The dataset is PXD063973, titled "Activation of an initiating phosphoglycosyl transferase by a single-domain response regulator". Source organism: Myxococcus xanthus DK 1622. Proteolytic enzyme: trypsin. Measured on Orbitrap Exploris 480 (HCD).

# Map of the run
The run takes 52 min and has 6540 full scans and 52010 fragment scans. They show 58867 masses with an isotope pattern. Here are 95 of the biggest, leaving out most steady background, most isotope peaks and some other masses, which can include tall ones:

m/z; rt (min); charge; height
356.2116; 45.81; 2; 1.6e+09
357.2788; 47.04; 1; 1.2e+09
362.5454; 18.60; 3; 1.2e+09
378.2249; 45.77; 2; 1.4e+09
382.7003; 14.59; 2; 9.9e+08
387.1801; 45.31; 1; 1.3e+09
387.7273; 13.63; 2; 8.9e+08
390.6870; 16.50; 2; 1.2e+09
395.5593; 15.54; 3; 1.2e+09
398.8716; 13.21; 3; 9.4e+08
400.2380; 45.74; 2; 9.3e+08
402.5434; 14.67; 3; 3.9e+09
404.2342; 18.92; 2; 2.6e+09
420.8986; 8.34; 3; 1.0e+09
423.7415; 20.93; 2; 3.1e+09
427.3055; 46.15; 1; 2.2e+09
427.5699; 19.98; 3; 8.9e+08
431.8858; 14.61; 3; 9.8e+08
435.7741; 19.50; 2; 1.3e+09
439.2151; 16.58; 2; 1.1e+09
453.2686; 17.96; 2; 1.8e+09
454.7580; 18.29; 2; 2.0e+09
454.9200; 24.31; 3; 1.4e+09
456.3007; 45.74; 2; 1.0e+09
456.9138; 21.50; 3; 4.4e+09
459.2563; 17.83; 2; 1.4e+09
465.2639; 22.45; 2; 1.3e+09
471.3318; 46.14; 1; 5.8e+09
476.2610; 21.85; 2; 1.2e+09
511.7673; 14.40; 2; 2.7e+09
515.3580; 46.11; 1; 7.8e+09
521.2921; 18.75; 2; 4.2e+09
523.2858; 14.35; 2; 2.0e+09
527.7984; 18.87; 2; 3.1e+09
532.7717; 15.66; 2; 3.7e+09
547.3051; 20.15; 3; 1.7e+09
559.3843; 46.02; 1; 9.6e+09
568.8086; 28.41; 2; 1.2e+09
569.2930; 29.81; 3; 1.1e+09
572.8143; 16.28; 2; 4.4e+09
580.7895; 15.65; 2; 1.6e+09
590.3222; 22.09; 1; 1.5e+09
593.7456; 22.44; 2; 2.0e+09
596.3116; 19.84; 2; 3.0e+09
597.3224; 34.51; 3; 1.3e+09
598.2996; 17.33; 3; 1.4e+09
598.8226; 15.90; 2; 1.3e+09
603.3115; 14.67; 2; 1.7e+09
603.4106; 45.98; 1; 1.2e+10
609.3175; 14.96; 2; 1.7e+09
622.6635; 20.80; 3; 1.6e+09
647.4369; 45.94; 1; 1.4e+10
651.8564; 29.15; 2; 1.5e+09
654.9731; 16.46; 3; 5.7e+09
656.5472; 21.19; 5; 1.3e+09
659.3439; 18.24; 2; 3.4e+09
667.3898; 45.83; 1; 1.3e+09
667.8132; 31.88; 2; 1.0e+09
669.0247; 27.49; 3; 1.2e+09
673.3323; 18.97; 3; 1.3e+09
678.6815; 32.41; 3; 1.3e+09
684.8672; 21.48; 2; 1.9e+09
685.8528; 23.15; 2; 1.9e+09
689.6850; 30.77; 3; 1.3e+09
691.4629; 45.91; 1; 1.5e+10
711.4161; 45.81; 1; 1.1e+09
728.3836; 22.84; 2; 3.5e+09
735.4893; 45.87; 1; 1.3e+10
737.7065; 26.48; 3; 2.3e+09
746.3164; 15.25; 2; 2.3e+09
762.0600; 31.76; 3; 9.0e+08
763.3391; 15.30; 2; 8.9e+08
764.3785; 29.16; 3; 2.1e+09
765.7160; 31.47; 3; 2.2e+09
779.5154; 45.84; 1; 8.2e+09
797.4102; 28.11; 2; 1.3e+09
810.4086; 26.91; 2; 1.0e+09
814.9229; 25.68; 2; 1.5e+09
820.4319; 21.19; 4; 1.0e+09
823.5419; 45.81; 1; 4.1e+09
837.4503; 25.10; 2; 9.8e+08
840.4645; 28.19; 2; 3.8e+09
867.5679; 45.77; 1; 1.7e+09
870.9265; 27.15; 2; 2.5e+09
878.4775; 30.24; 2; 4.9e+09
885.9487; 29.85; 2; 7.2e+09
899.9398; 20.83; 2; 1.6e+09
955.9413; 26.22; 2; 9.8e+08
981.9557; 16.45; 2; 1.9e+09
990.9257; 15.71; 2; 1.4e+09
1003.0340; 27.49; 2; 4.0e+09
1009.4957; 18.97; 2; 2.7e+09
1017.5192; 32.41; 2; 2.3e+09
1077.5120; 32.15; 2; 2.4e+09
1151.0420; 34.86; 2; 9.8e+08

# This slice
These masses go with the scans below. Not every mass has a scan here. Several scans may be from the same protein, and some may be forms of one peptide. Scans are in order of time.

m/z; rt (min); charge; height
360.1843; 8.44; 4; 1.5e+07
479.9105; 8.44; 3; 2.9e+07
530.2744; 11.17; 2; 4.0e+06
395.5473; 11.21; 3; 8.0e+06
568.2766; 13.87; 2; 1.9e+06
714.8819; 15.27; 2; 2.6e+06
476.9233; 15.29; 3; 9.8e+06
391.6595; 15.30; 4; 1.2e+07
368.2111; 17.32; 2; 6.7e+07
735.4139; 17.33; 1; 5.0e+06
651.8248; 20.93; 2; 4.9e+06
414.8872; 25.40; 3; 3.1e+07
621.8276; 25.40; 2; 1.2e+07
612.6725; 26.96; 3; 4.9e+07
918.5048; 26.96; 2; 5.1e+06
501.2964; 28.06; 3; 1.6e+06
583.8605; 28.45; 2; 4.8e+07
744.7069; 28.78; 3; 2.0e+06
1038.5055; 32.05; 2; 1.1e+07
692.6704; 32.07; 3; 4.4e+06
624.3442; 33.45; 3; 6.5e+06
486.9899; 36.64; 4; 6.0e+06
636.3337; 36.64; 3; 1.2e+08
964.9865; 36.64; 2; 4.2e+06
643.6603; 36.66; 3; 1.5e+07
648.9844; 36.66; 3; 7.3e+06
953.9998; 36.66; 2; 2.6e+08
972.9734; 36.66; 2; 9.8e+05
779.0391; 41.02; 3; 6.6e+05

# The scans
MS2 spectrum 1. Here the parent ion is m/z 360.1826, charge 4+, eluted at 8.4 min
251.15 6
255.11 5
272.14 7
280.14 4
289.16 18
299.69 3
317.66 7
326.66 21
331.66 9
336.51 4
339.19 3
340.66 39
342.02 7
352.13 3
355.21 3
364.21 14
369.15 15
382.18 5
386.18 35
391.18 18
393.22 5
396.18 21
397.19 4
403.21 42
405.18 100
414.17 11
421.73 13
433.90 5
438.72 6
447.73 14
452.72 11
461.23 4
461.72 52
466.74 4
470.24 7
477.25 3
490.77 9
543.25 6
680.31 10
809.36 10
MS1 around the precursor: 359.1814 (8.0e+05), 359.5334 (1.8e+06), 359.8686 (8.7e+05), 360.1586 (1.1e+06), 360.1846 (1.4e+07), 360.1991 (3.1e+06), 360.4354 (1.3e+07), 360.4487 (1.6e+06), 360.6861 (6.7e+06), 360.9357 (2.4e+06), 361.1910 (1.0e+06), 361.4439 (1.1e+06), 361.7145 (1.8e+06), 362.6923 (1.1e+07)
ID: ERQEHELINNR
Confidence in the match: 0.90
Source protein: Cyclic nucleotide-binding domain protein (MXAN_6249, Q1CYZ5)
Annotation:
272.14	y2-17
289.16	y2
331.66	b5-18^2
340.66	b5^2
386.18	y3-17
396.18	b6-18^2
397.19	b3-17
403.21	y3
405.18	b6^2
452.72	b7-18^2
461.72	b7^2
543.25	b4
680.31	b5
809.36	b6

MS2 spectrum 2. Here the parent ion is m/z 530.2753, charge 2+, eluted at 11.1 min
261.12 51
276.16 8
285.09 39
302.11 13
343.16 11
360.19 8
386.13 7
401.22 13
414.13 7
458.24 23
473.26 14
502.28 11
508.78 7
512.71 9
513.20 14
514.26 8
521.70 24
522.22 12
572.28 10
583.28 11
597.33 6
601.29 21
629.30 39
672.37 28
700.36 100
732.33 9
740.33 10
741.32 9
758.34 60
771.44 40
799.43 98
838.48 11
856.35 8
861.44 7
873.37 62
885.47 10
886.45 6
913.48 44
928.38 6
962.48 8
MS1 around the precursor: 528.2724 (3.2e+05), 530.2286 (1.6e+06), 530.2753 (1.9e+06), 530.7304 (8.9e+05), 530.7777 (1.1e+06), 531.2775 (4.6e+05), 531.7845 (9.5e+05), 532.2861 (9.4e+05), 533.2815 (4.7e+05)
ID: RVEESVVNQ
Confidence in the match: 0.99
Source protein: Bifunctional ligase/repressor BirA (birA, P06709, Escherichia coli), a common contaminant
Annotation:
261.12	y2
343.16	y3-17
360.19	y3
514.26	b4
583.28	b5-18
601.29	b5
672.37	a6
700.36	b6
771.44	a7
799.43	b7
885.47	a8
913.48	b8

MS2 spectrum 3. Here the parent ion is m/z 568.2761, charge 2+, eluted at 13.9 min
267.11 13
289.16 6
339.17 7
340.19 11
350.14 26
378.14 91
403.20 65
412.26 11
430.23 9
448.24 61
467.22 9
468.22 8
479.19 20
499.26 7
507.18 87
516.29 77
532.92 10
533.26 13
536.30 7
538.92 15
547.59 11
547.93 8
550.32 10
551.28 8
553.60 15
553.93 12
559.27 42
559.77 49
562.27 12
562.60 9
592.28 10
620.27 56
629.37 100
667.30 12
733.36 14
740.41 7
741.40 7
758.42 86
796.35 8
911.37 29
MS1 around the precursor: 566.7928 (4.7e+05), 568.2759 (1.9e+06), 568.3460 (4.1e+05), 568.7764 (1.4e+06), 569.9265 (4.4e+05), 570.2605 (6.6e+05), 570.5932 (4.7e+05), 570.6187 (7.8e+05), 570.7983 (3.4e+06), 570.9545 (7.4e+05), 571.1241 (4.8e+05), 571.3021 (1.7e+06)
Compared with scan 1, the neutral mass is about 302.16 Da lighter. Recurring here: scan 1's y2 and y3. Moved by the same mass: scan 1's b5 to 378.14 (b3 here), b6 to 507.18 (b4 here).
ID: [-17.0265]-QEHELINNR
Confidence in the match: 0.99
Source protein: Cyclic nucleotide-binding domain protein (MXAN_6249, Q1CYZ5)
Annotation:
267.11	internal EH
289.16	y2
350.14	a3
378.14	b3
403.20	y3
448.24	y7^2
479.19	a4
499.26	y4-17
507.18	b4
516.29	y4
559.27	precursor-18^2
559.77	precursor-17^2
592.28	a5
620.27	b5
629.37	y5
733.36	b6
740.41	y6-18
741.40	y6-17
758.42	y6

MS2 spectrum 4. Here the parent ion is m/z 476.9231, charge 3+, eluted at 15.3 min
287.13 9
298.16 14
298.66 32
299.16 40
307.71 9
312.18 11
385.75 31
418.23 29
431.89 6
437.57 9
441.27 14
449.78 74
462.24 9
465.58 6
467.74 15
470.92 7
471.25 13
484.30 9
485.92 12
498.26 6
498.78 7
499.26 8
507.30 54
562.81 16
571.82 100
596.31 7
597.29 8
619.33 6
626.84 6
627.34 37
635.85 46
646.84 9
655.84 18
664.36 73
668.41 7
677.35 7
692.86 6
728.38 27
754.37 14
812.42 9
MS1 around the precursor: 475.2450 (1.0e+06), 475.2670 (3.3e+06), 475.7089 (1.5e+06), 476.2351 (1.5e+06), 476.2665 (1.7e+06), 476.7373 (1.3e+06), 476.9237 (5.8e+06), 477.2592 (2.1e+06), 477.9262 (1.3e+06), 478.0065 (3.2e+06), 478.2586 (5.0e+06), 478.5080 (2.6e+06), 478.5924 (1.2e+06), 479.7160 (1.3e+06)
ID: TGQEDQGVIGLRR
Confidence in the match: 0.99
Source protein: Cyclic nucleotide-binding domain protein (MXAN_6249, Q1CYZ5)
Annotation:
287.13	b3
307.71	y5^2
385.75	y7^2
441.27	y8-17^2
449.78	y8^2
470.92	precursor-18^3
471.25	precursor-17^3
484.30	y4-17
498.78	y9-17^2
507.30	y9^2
562.81	y10-18^2
571.82	y10^2
626.84	y11-18^2
627.34	y11-17^2
635.85	y11^2
655.84	y12-17^2
664.36	y12^2

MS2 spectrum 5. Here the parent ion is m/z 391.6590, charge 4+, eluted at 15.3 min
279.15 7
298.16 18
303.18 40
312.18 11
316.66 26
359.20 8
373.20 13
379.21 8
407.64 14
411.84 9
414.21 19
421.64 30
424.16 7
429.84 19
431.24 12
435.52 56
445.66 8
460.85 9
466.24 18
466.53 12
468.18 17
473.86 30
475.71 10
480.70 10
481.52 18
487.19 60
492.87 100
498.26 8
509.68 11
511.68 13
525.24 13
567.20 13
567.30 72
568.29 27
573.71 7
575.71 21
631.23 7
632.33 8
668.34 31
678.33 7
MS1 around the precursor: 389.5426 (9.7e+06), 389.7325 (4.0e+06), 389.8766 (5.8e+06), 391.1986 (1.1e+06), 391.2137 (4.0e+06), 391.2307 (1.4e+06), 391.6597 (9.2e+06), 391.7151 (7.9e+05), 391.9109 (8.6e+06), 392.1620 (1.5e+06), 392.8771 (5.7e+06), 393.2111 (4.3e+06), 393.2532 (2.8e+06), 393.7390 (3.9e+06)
ID: SGDAC[+57.0215]IAEYQQAGR plus a calcium ion in place of two protons (+37.947 Da), site not determined
Confidence in the match: 0.40
Source protein: Bifunctional ligase/repressor BirA (birA, P06709, Escherichia coli), a common contaminant, if the peptide is right
Annotation:
303.18	y3
414.21	y4-17
431.24	y4
480.70	y8^2

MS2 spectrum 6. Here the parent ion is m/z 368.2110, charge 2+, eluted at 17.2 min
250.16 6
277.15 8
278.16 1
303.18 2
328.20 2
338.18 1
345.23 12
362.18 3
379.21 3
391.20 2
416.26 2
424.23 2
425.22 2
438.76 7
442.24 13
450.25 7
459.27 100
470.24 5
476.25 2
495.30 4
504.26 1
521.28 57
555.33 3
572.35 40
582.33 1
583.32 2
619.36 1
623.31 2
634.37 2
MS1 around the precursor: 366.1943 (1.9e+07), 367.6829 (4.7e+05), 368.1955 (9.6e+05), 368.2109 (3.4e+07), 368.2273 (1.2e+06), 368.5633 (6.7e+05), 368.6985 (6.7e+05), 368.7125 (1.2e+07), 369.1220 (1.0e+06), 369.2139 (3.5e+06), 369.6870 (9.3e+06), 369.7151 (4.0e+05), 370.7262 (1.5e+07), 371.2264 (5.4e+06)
ID: TIAAFGR
Confidence in the match: 0.98
Source protein: Cyclic nucleotide-binding domain protein (MXAN_6249, Q1CYZ5)
Annotation:
362.18	y3-17
379.21	y3
450.25	y4
504.26	y5-17
521.28	y5
634.37	y6

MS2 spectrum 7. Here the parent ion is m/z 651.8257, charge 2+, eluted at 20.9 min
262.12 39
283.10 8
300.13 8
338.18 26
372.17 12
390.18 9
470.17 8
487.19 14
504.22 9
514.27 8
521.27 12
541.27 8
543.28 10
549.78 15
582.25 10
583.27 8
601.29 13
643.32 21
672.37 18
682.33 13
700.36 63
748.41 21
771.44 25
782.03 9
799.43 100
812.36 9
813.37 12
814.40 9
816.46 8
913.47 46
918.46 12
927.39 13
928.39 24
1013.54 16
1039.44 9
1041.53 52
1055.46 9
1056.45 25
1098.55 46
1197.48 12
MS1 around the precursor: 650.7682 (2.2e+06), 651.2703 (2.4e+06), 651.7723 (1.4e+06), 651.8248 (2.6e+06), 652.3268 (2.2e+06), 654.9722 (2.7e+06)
Against scan 2, the neutral mass is about 243.10 Da heavier. Shared peaks include that scan's b4, b5, b6, b7 and b8. Moved by the same mass: that scan's y2 to 504.22 (y4 here).
ID: RVEESVVNQGW
Confidence in the match: 0.99
Source protein: Bifunctional ligase/repressor BirA (birA, P06709, Escherichia coli), a common contaminant
Annotation:
262.12	y2
300.13	internal NQG
372.17	y3-18
390.18	y3
487.19	y4-17
504.22	y4
514.27	b4
521.27	b9^2
541.27	b10-17^2
549.78	b10^2
601.29	b5
643.32	precursor-17^2
672.37	a6
700.36	b6
771.44	a7
799.43	b7
913.47	b8
1013.54	a9
1041.53	b9
1098.55	b10

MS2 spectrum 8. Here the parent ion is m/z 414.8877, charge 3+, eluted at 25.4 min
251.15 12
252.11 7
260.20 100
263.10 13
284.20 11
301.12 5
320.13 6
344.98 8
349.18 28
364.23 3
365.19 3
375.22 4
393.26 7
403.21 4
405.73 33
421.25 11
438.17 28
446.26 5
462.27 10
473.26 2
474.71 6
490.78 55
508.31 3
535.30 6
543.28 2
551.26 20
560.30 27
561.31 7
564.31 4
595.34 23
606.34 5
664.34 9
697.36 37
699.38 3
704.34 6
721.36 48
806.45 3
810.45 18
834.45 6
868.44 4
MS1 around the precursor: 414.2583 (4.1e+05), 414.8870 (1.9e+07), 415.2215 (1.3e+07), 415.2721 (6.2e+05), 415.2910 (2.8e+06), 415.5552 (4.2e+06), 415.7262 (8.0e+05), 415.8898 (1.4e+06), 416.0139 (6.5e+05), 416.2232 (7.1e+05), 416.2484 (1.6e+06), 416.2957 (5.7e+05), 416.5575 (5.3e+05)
ID: DFGLLHNADLK
Confidence in the match: 0.99
Source protein: Cyclic nucleotide-binding domain protein (MXAN_6249, Q1CYZ5)
Annotation:
251.15	internal LH
252.11	internal HN
260.20	y2
263.10	b2
284.20	internal GLL
301.12	internal NAD
320.13	b3
349.18	y6^2
364.23	internal LLH
365.19	internal LHN
375.22	y3
405.73	y7^2
421.25	internal GLLH
438.17	internal HNAD
446.26	y4
462.27	y8^2
490.78	y9^2
560.30	y5
564.31	y10^2
697.36	y6
810.45	y7
868.44	b8

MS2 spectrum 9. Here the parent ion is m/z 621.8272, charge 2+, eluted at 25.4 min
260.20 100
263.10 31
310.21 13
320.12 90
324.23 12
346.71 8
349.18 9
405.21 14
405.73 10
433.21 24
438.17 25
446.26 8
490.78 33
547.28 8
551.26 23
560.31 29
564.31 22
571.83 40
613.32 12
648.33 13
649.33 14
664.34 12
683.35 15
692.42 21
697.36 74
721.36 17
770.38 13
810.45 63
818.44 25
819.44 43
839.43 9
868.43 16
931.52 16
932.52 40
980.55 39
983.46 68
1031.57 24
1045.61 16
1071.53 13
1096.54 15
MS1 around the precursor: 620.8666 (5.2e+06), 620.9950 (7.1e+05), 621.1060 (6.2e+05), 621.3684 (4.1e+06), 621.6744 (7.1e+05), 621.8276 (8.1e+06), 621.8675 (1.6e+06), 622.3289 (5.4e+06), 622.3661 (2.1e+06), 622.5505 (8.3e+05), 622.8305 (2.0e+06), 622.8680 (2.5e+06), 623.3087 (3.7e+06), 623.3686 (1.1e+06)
Same neutral mass as scan 8, at another charge and at about the same time. The peaks in common include scan 8's y4, y5, y6, y6^2, y7, y7^2, y9^2 and y10^2.
ID: DFGLLHNADLK
Confidence in the match: 0.99
Source protein: Cyclic nucleotide-binding domain protein (MXAN_6249, Q1CYZ5)
Annotation:
260.20	y2
263.10	b2
320.12	b3
349.18	y6^2
405.21	a4
405.73	y7^2
433.21	b4
438.17	internal HNAD
446.26	y4
490.78	y9^2
560.31	y5
564.31	y10^2
613.32	precursor-17^2
683.35	b6
697.36	y6
810.45	y7
868.43	b8
980.55	y9
983.46	b9
1096.54	b10
Further peaks fit a co-eluting peptide: VPILGITGTGGAGK (2+), giving b3 310.21, y7 547.28, y8 648.33, y10 818.44, y11 931.52

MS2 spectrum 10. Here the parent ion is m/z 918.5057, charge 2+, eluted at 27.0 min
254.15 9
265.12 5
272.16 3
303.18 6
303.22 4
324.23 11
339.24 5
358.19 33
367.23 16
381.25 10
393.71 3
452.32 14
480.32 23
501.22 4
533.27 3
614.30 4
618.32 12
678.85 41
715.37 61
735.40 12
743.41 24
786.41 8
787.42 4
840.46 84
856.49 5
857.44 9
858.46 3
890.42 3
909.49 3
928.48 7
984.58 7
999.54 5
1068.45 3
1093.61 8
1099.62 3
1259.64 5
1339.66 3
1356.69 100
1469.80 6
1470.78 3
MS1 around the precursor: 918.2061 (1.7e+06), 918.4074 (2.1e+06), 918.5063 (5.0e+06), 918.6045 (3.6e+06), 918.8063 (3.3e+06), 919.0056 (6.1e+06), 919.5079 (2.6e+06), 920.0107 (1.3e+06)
ID: GVPLLPC[+57.0215]DKIPITEQR
Confidence in the match: 0.99
Source protein: Cyclic nucleotide-binding domain protein (MXAN_6249, Q1CYZ5)
Annotation:
254.15	b3
303.18	y2
324.23	internal PLL
339.24	a4
367.23	b4
452.32	a5
480.32	b5
501.22	internal PC[+57.0215]DK
533.27	y4
614.30	internal PC[+57.0215]DKI
678.85	y11^2
735.40	y12^2
743.41	y6
840.46	y14^2
856.49	y7
984.58	y8
1093.61	b10
1099.62	y9
1259.64	y10
1339.66	y11-17
1356.69	y11

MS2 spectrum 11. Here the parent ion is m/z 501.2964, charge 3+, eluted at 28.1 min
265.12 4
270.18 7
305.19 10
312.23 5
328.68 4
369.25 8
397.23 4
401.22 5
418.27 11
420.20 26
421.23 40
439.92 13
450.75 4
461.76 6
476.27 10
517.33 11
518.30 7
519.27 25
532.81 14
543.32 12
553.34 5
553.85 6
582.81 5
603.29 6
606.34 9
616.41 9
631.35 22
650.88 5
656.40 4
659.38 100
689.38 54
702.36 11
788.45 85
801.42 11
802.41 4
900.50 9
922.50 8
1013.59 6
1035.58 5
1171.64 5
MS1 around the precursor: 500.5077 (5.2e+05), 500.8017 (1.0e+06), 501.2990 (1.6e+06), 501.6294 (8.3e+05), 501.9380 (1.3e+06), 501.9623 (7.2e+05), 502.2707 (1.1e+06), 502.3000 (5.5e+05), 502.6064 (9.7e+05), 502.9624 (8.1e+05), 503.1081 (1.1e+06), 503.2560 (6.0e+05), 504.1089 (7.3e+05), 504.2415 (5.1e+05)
ID: ALPDRFSVVVLSAK
Confidence in the match: 0.90
Source protein: Glycosyltransferase (HNV28_34410, A0A7Y4IQ33)
Annotation:
305.19	y3
418.27	y4
439.92	y12^3
517.33	y5
553.34	y10^2
553.85	y10^2 M+1
616.41	y6
659.38	y12^2
702.36	internal PDRFSV
Further peaks fit a co-eluting peptide: LVVGLVGMGR (2+), giving b3 312.23, b4 369.25, y4 420.20, y5 519.27, y7 689.38, y8 788.45

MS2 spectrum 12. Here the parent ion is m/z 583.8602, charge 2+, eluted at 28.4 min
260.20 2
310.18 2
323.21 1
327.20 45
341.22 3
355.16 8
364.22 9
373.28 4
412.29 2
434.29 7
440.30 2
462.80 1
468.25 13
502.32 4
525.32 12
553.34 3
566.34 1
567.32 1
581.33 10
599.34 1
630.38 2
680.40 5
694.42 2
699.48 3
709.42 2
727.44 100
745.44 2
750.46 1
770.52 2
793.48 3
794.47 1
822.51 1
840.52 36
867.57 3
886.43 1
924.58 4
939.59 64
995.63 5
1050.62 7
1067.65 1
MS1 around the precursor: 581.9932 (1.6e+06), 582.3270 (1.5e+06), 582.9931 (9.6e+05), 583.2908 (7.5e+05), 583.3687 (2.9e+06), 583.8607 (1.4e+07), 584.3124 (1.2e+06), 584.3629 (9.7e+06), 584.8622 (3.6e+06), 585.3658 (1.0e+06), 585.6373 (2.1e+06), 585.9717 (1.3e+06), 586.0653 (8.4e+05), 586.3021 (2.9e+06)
ID: VQVIPQELLK
Confidence in the match: 0.99
Source protein: Cyclic nucleotide-binding domain protein (MXAN_6249, Q1CYZ5)
Annotation:
260.20	y2
310.18	b3-17
327.20	b3
341.22	internal QVI
355.16	internal PQE
364.22	y6^2
373.28	y3
468.25	internal IPQE
502.32	y4
525.32	y9-18^2
581.33	internal PQELL
630.38	y5
709.42	y6-18
727.44	y6
822.51	y7-18
840.52	y7
939.59	y8
1050.62	y9-17
1067.65	y9

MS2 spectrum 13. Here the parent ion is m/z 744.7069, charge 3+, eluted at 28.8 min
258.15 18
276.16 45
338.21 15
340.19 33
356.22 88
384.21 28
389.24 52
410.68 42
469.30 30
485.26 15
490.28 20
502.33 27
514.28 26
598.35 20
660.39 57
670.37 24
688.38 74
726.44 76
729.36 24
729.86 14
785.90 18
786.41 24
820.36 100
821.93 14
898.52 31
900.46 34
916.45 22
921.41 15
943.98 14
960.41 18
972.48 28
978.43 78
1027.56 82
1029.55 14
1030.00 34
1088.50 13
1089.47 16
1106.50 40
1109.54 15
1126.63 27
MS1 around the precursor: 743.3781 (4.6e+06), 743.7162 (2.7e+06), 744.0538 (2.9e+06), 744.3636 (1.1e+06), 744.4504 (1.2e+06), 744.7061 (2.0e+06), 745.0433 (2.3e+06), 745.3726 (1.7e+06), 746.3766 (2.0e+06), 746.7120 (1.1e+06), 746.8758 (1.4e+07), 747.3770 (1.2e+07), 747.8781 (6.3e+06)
ID: RGIYPTPIEVQGTPC[+57.0215]MAWR
Confidence in the match: 0.90
Source protein: Cyclic nucleotide-binding domain protein (MXAN_6249, Q1CYZ5)
Annotation:
340.19	internal PIE
384.21	b7-18^2
410.68	y6^2
490.28	b4
514.28	b9^2
660.39	a6
670.37	b6-18
688.38	b6
820.36	y6
898.52	b8
921.41	y7
960.41	y8-18
978.43	y8
1027.56	b9
1030.00	y18-17^2
1089.47	y9-17
1106.50	y9
1126.63	b10

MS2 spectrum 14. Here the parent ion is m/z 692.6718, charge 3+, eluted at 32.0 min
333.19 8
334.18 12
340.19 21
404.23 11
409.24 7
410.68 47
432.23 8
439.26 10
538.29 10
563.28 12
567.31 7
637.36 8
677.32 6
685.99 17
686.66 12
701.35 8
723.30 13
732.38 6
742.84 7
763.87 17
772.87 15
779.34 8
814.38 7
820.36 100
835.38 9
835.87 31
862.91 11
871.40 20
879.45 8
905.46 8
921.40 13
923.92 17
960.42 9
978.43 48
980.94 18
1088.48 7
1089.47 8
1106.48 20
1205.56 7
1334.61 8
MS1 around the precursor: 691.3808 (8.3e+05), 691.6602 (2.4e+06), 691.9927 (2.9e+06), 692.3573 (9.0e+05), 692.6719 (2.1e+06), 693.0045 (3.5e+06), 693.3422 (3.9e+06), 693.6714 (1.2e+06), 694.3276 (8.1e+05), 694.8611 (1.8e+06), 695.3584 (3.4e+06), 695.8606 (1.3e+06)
Relative to scan 13, this peptide measures about 156.11 Da lighter. The peaks in common include scan 13's y6, y6^2, y7, y8 and y9. Shifted by that mass: that scan's b4 to 334.18 (b3 here).
ID: GIYPTPIEVQGTPC[+57.0215]MAWR
Confidence in the match: 0.99
Source protein: Cyclic nucleotide-binding domain protein (MXAN_6249, Q1CYZ5)
Annotation:
334.18	b3
340.19	internal PIE
409.24	internal PTPI
410.68	y6^2
432.23	y3
439.26	internal PIEV
538.29	internal PTPIE
563.28	y4
567.31	internal PIEVQ
637.36	internal PTPIEV
686.66	precursor-18^3
723.30	y5
763.87	y13-18^2
772.87	y13^2
820.36	y6
862.91	y15-18^2
921.40	y7
960.42	y8-18
978.43	y8
1088.48	y9-18
1089.47	y9-17
1106.48	y9
1205.56	y10
1334.61	y11

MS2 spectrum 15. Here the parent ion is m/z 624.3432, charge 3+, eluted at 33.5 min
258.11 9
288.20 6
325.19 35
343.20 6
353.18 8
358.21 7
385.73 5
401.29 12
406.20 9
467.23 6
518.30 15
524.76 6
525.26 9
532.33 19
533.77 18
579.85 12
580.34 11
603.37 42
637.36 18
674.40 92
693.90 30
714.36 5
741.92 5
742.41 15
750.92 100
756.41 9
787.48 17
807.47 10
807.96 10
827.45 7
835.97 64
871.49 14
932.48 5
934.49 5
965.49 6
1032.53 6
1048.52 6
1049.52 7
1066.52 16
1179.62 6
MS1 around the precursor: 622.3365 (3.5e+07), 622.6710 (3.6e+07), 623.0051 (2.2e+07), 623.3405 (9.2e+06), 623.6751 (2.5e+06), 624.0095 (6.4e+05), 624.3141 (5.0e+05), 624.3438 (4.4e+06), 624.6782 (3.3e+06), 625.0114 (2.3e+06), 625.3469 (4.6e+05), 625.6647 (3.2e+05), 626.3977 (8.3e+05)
ID: EAGINLDRNTLAAMLIR
Confidence in the match: 0.99
Source protein: Bifunctional ligase/repressor BirA (birA, P06709, Escherichia coli), a common contaminant
Annotation:
258.11	b3
288.20	y2
353.18	b4-18
385.73	y7-17^2
401.29	y3
467.23	b5-18
532.33	y4
533.77	b10-18^2
579.85	y10^2
603.37	y5
637.36	y11^2
674.40	y6
693.90	y12^2
741.92	y13-18^2
742.41	y13-17^2
750.92	y13^2
787.48	y7
807.47	y14^2
827.45	y15-17^2
835.97	y15^2
871.49	y16^2
965.49	b9-18
1066.52	b10-18
1179.62	b11-18

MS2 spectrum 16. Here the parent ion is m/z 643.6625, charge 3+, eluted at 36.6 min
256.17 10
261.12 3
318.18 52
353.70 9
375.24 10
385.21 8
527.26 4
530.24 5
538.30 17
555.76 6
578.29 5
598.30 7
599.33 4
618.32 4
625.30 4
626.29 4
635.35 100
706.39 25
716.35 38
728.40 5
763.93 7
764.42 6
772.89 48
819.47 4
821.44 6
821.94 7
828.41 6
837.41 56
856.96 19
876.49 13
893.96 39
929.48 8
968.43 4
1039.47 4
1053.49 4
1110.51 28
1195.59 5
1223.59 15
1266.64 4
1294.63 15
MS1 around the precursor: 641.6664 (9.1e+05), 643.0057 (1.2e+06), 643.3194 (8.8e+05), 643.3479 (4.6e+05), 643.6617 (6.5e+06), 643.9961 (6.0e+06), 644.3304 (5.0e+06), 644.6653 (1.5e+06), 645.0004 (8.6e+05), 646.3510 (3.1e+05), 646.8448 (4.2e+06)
ID: AALELFEQEGLAPYLSR with a sodium ion in place of a proton (+21.982 Da); the site is not settled
Confidence in the match: 0.90
Source protein: Bifunctional ligase/repressor BirA (birA, P06709, Escherichia coli), a common contaminant
Annotation:
256.17	b3
261.12	internal PY
318.18	y5^2
353.70	y6^2
375.24	y3
385.21	b4
538.30	y4
618.32	y5-17
635.35	y5
706.39	y6
716.35	y12^2
772.89	y13^2
819.47	y7
828.41	y14-18^2
837.41	y14^2
876.49	y8
893.96	y15^2
929.48	y16^2
1053.49	b9
1110.51	b10
1195.59	a11
1223.59	b11
1266.64	a12
1294.63	b12

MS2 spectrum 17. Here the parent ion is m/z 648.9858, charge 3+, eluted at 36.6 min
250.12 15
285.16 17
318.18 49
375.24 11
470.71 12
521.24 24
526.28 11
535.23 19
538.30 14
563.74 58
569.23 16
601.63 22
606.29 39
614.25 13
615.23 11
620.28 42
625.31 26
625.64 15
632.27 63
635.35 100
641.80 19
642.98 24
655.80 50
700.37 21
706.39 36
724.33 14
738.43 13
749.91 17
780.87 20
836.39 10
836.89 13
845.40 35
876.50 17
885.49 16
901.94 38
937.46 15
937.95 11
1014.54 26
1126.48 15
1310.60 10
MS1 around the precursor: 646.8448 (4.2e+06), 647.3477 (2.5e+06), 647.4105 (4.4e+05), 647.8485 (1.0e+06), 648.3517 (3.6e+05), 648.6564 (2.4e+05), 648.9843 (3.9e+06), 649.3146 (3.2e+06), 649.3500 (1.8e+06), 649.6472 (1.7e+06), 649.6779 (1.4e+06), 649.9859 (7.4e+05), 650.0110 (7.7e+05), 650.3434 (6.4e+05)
Against scan 16, this peptide measures about 15.97 Da heavier. Recurring here: that scan's y3, y4, y5, y5^2, y6 and y8. Moved by the same mass, divided by the ion's charge: that scan's b10 to 1126.48, b12 to 1310.60, y12^2 to 724.33, y13^2 to 780.87, y14^2 to 845.40.
ID: AALELFEQEGLAPYLSR with a potassium ion in place of a proton (+37.956 Da) (unlocalised)
Confidence in the match: 0.90
Source protein: Bifunctional ligase/repressor BirA (birA, P06709, Escherichia coli), a common contaminant
Annotation:
318.18	y5^2
375.24	y3
538.30	y4
601.63	y15^3
635.35	y5
641.80	y11-18^2
642.98	precursor-18^3
706.39	y6
724.33	y12^2
780.87	y13^2
836.39	y14-18^2
836.89	y14-17^2
845.40	y14^2
876.50	y8
901.94	y15^2
937.46	y16^2
1126.48	b10
1310.60	b12

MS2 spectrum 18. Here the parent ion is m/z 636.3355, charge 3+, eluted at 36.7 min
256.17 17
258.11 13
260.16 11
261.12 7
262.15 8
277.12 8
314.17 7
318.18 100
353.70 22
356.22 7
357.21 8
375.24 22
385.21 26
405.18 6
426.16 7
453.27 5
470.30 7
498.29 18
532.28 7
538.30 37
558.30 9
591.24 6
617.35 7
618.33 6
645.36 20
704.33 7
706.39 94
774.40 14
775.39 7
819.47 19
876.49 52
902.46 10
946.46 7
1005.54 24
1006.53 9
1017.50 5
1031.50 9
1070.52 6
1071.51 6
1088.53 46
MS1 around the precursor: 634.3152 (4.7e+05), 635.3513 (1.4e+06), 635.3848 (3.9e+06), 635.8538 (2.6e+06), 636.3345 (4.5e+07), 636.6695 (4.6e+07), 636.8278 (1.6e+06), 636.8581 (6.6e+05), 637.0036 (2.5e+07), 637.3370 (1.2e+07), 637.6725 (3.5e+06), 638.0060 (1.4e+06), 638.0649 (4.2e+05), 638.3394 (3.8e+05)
Relative to scan 16, this peptide measures about 21.98 Da lighter. Recurring here: that scan's b4, y3, y4, y5^2, y6, y6^2, y7 and y8. Shifted by that mass: that scan's b9 to 1031.50, b10 to 1088.53.
ID: AALELFEQEGLAPYLSR
Confidence in the match: 0.99
Source protein: Bifunctional ligase/repressor BirA (birA, P06709, Escherichia coli), a common contaminant
Annotation:
256.17	b3
258.11	internal EQ
261.12	internal PY
262.15	y2
277.12	internal FE
314.17	internal ALE
318.18	y5^2
353.70	y6^2
356.22	internal LEL
357.21	a4
375.24	y3
385.21	b4
405.18	internal FEQ
470.30	a5
498.29	b5
538.30	y4
558.30	y10-18^2
618.33	y5-17
645.36	b6
706.39	y6
774.40	b7
819.47	y7
876.49	y8
902.46	b8
1005.54	y9
1031.50	b9
1070.52	b10-18
1071.51	b10-17
1088.53	b10

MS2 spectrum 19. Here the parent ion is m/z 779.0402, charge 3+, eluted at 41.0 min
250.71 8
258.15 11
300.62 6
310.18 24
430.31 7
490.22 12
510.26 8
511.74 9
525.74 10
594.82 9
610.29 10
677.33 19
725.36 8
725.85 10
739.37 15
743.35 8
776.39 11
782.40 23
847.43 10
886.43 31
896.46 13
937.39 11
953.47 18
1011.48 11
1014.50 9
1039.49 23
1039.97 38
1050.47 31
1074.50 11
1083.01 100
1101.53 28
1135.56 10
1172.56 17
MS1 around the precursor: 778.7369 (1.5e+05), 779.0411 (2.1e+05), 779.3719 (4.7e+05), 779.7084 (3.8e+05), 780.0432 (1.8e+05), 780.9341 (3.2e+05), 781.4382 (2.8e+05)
ID: GLSGDDEVIAALASQFTQAEYK with a sodium ion in place of a proton (+21.982 Da) (unlocalised)
Confidence in the match: 0.90
Source protein: Cyclic nucleotide-binding domain protein (MXAN_6249, Q1CYZ5)
Annotation:
258.15	b3
310.18	y2
510.26	y4
739.37	y6
886.43	y7
953.47	y17^2
1014.50	y8
1039.49	y19^2
1050.47	b11
1074.50	y20-17^2
1083.01	y20^2
1101.53	y9
1172.56	y10

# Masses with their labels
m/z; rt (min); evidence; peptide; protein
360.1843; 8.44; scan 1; ERQEHELINNR; Cyclic nucleotide-binding domain protein (Q1CYZ5)
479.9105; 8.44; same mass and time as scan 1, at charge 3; ERQEHELINNR; Cyclic nucleotide-binding domain protein (Q1CYZ5)
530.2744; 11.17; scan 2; RVEESVVNQ; birA of Escherichia coli, a contaminant
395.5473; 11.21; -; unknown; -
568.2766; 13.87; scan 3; [-17.0265]-QEHELINNR; Cyclic nucleotide-binding domain protein (Q1CYZ5)
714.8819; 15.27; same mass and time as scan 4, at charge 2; TGQEDQGVIGLRR; Cyclic nucleotide-binding domain protein (Q1CYZ5)
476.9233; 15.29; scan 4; TGQEDQGVIGLRR; Cyclic nucleotide-binding domain protein (Q1CYZ5)
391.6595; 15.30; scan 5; SGDAC[+57.0215]IAEYQQAGR and a calcium ion in place of two protons (+37.947 Da), position not fixed by the fragments (only a guess); birA of Escherichia coli, a contaminant, if the peptide is right
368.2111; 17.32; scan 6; TIAAFGR; Cyclic nucleotide-binding domain protein (Q1CYZ5)
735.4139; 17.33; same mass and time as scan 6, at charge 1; TIAAFGR; Cyclic nucleotide-binding domain protein (Q1CYZ5)
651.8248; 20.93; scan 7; RVEESVVNQGW; birA of Escherichia coli, a contaminant
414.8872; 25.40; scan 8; DFGLLHNADLK; Cyclic nucleotide-binding domain protein (Q1CYZ5)
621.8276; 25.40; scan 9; DFGLLHNADLK; Cyclic nucleotide-binding domain protein (Q1CYZ5)
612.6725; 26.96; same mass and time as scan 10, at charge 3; GVPLLPC[+57.0215]DKIPITEQR; Cyclic nucleotide-binding domain protein (Q1CYZ5)
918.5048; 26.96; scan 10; GVPLLPC[+57.0215]DKIPITEQR; Cyclic nucleotide-binding domain protein (Q1CYZ5)
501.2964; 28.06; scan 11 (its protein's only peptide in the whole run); ALPDRFSVVVLSAK; Glycosyltransferase (A0A7Y4IQ33) (rests on one peptide)
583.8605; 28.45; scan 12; VQVIPQELLK; Cyclic nucleotide-binding domain protein (Q1CYZ5)
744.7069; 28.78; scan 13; RGIYPTPIEVQGTPC[+57.0215]MAWR; Cyclic nucleotide-binding domain protein (Q1CYZ5)
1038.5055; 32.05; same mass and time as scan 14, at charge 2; GIYPTPIEVQGTPC[+57.0215]MAWR; Cyclic nucleotide-binding domain protein (Q1CYZ5)
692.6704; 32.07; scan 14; GIYPTPIEVQGTPC[+57.0215]MAWR; Cyclic nucleotide-binding domain protein (Q1CYZ5)
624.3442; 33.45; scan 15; EAGINLDRNTLAAMLIR; birA of Escherichia coli, a contaminant
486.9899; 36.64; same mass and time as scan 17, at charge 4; AALELFEQEGLAPYLSR and a potassium ion in place of a proton (+37.956 Da), position not fixed by the fragments; birA of Escherichia coli, a contaminant
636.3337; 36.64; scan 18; AALELFEQEGLAPYLSR; birA of Escherichia coli, a contaminant
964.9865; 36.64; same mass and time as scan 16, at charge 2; AALELFEQEGLAPYLSR, carrying a sodium ion in place of a proton (+21.982 Da) at an undetermined site; birA of Escherichia coli, a contaminant
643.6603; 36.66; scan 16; AALELFEQEGLAPYLSR, carrying a sodium ion in place of a proton (+21.982 Da) at an undetermined site; birA of Escherichia coli, a contaminant
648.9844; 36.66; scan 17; AALELFEQEGLAPYLSR with a potassium ion in place of a proton (+37.956 Da) (unlocalised); birA of Escherichia coli, a contaminant
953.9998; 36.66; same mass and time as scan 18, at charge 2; AALELFEQEGLAPYLSR; birA of Escherichia coli, a contaminant
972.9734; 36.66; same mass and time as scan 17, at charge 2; AALELFEQEGLAPYLSR + a potassium ion in place of a proton (+37.956 Da) (site open); birA of Escherichia coli, a contaminant
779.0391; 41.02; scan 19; GLSGDDEVIAALASQFTQAEYK, carrying a sodium ion in place of a proton (+21.982 Da) at an undetermined site; Cyclic nucleotide-binding domain protein (Q1CYZ5)

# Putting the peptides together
- Scans 1, 3, 4, 6, 8, 9, 10, 12, 13, 14 and 19: 10 peptides of Cyclic nucleotide-binding domain protein (MXAN_6249, Q1CYZ5). These scans cover residues 80-89, 95-116, 292-313, 347-353, 358-392 and 401-413 of its 465 residues.
- Scans 2, 7, 15, 16, 17 and 18: 4 peptides of Bifunctional ligase/repressor BirA (birA, P06709, Escherichia coli), a common contaminant. These scans cover residues 213-223, 228-244 and 248-264 of its 321 residues. Scan 5 may belong here too.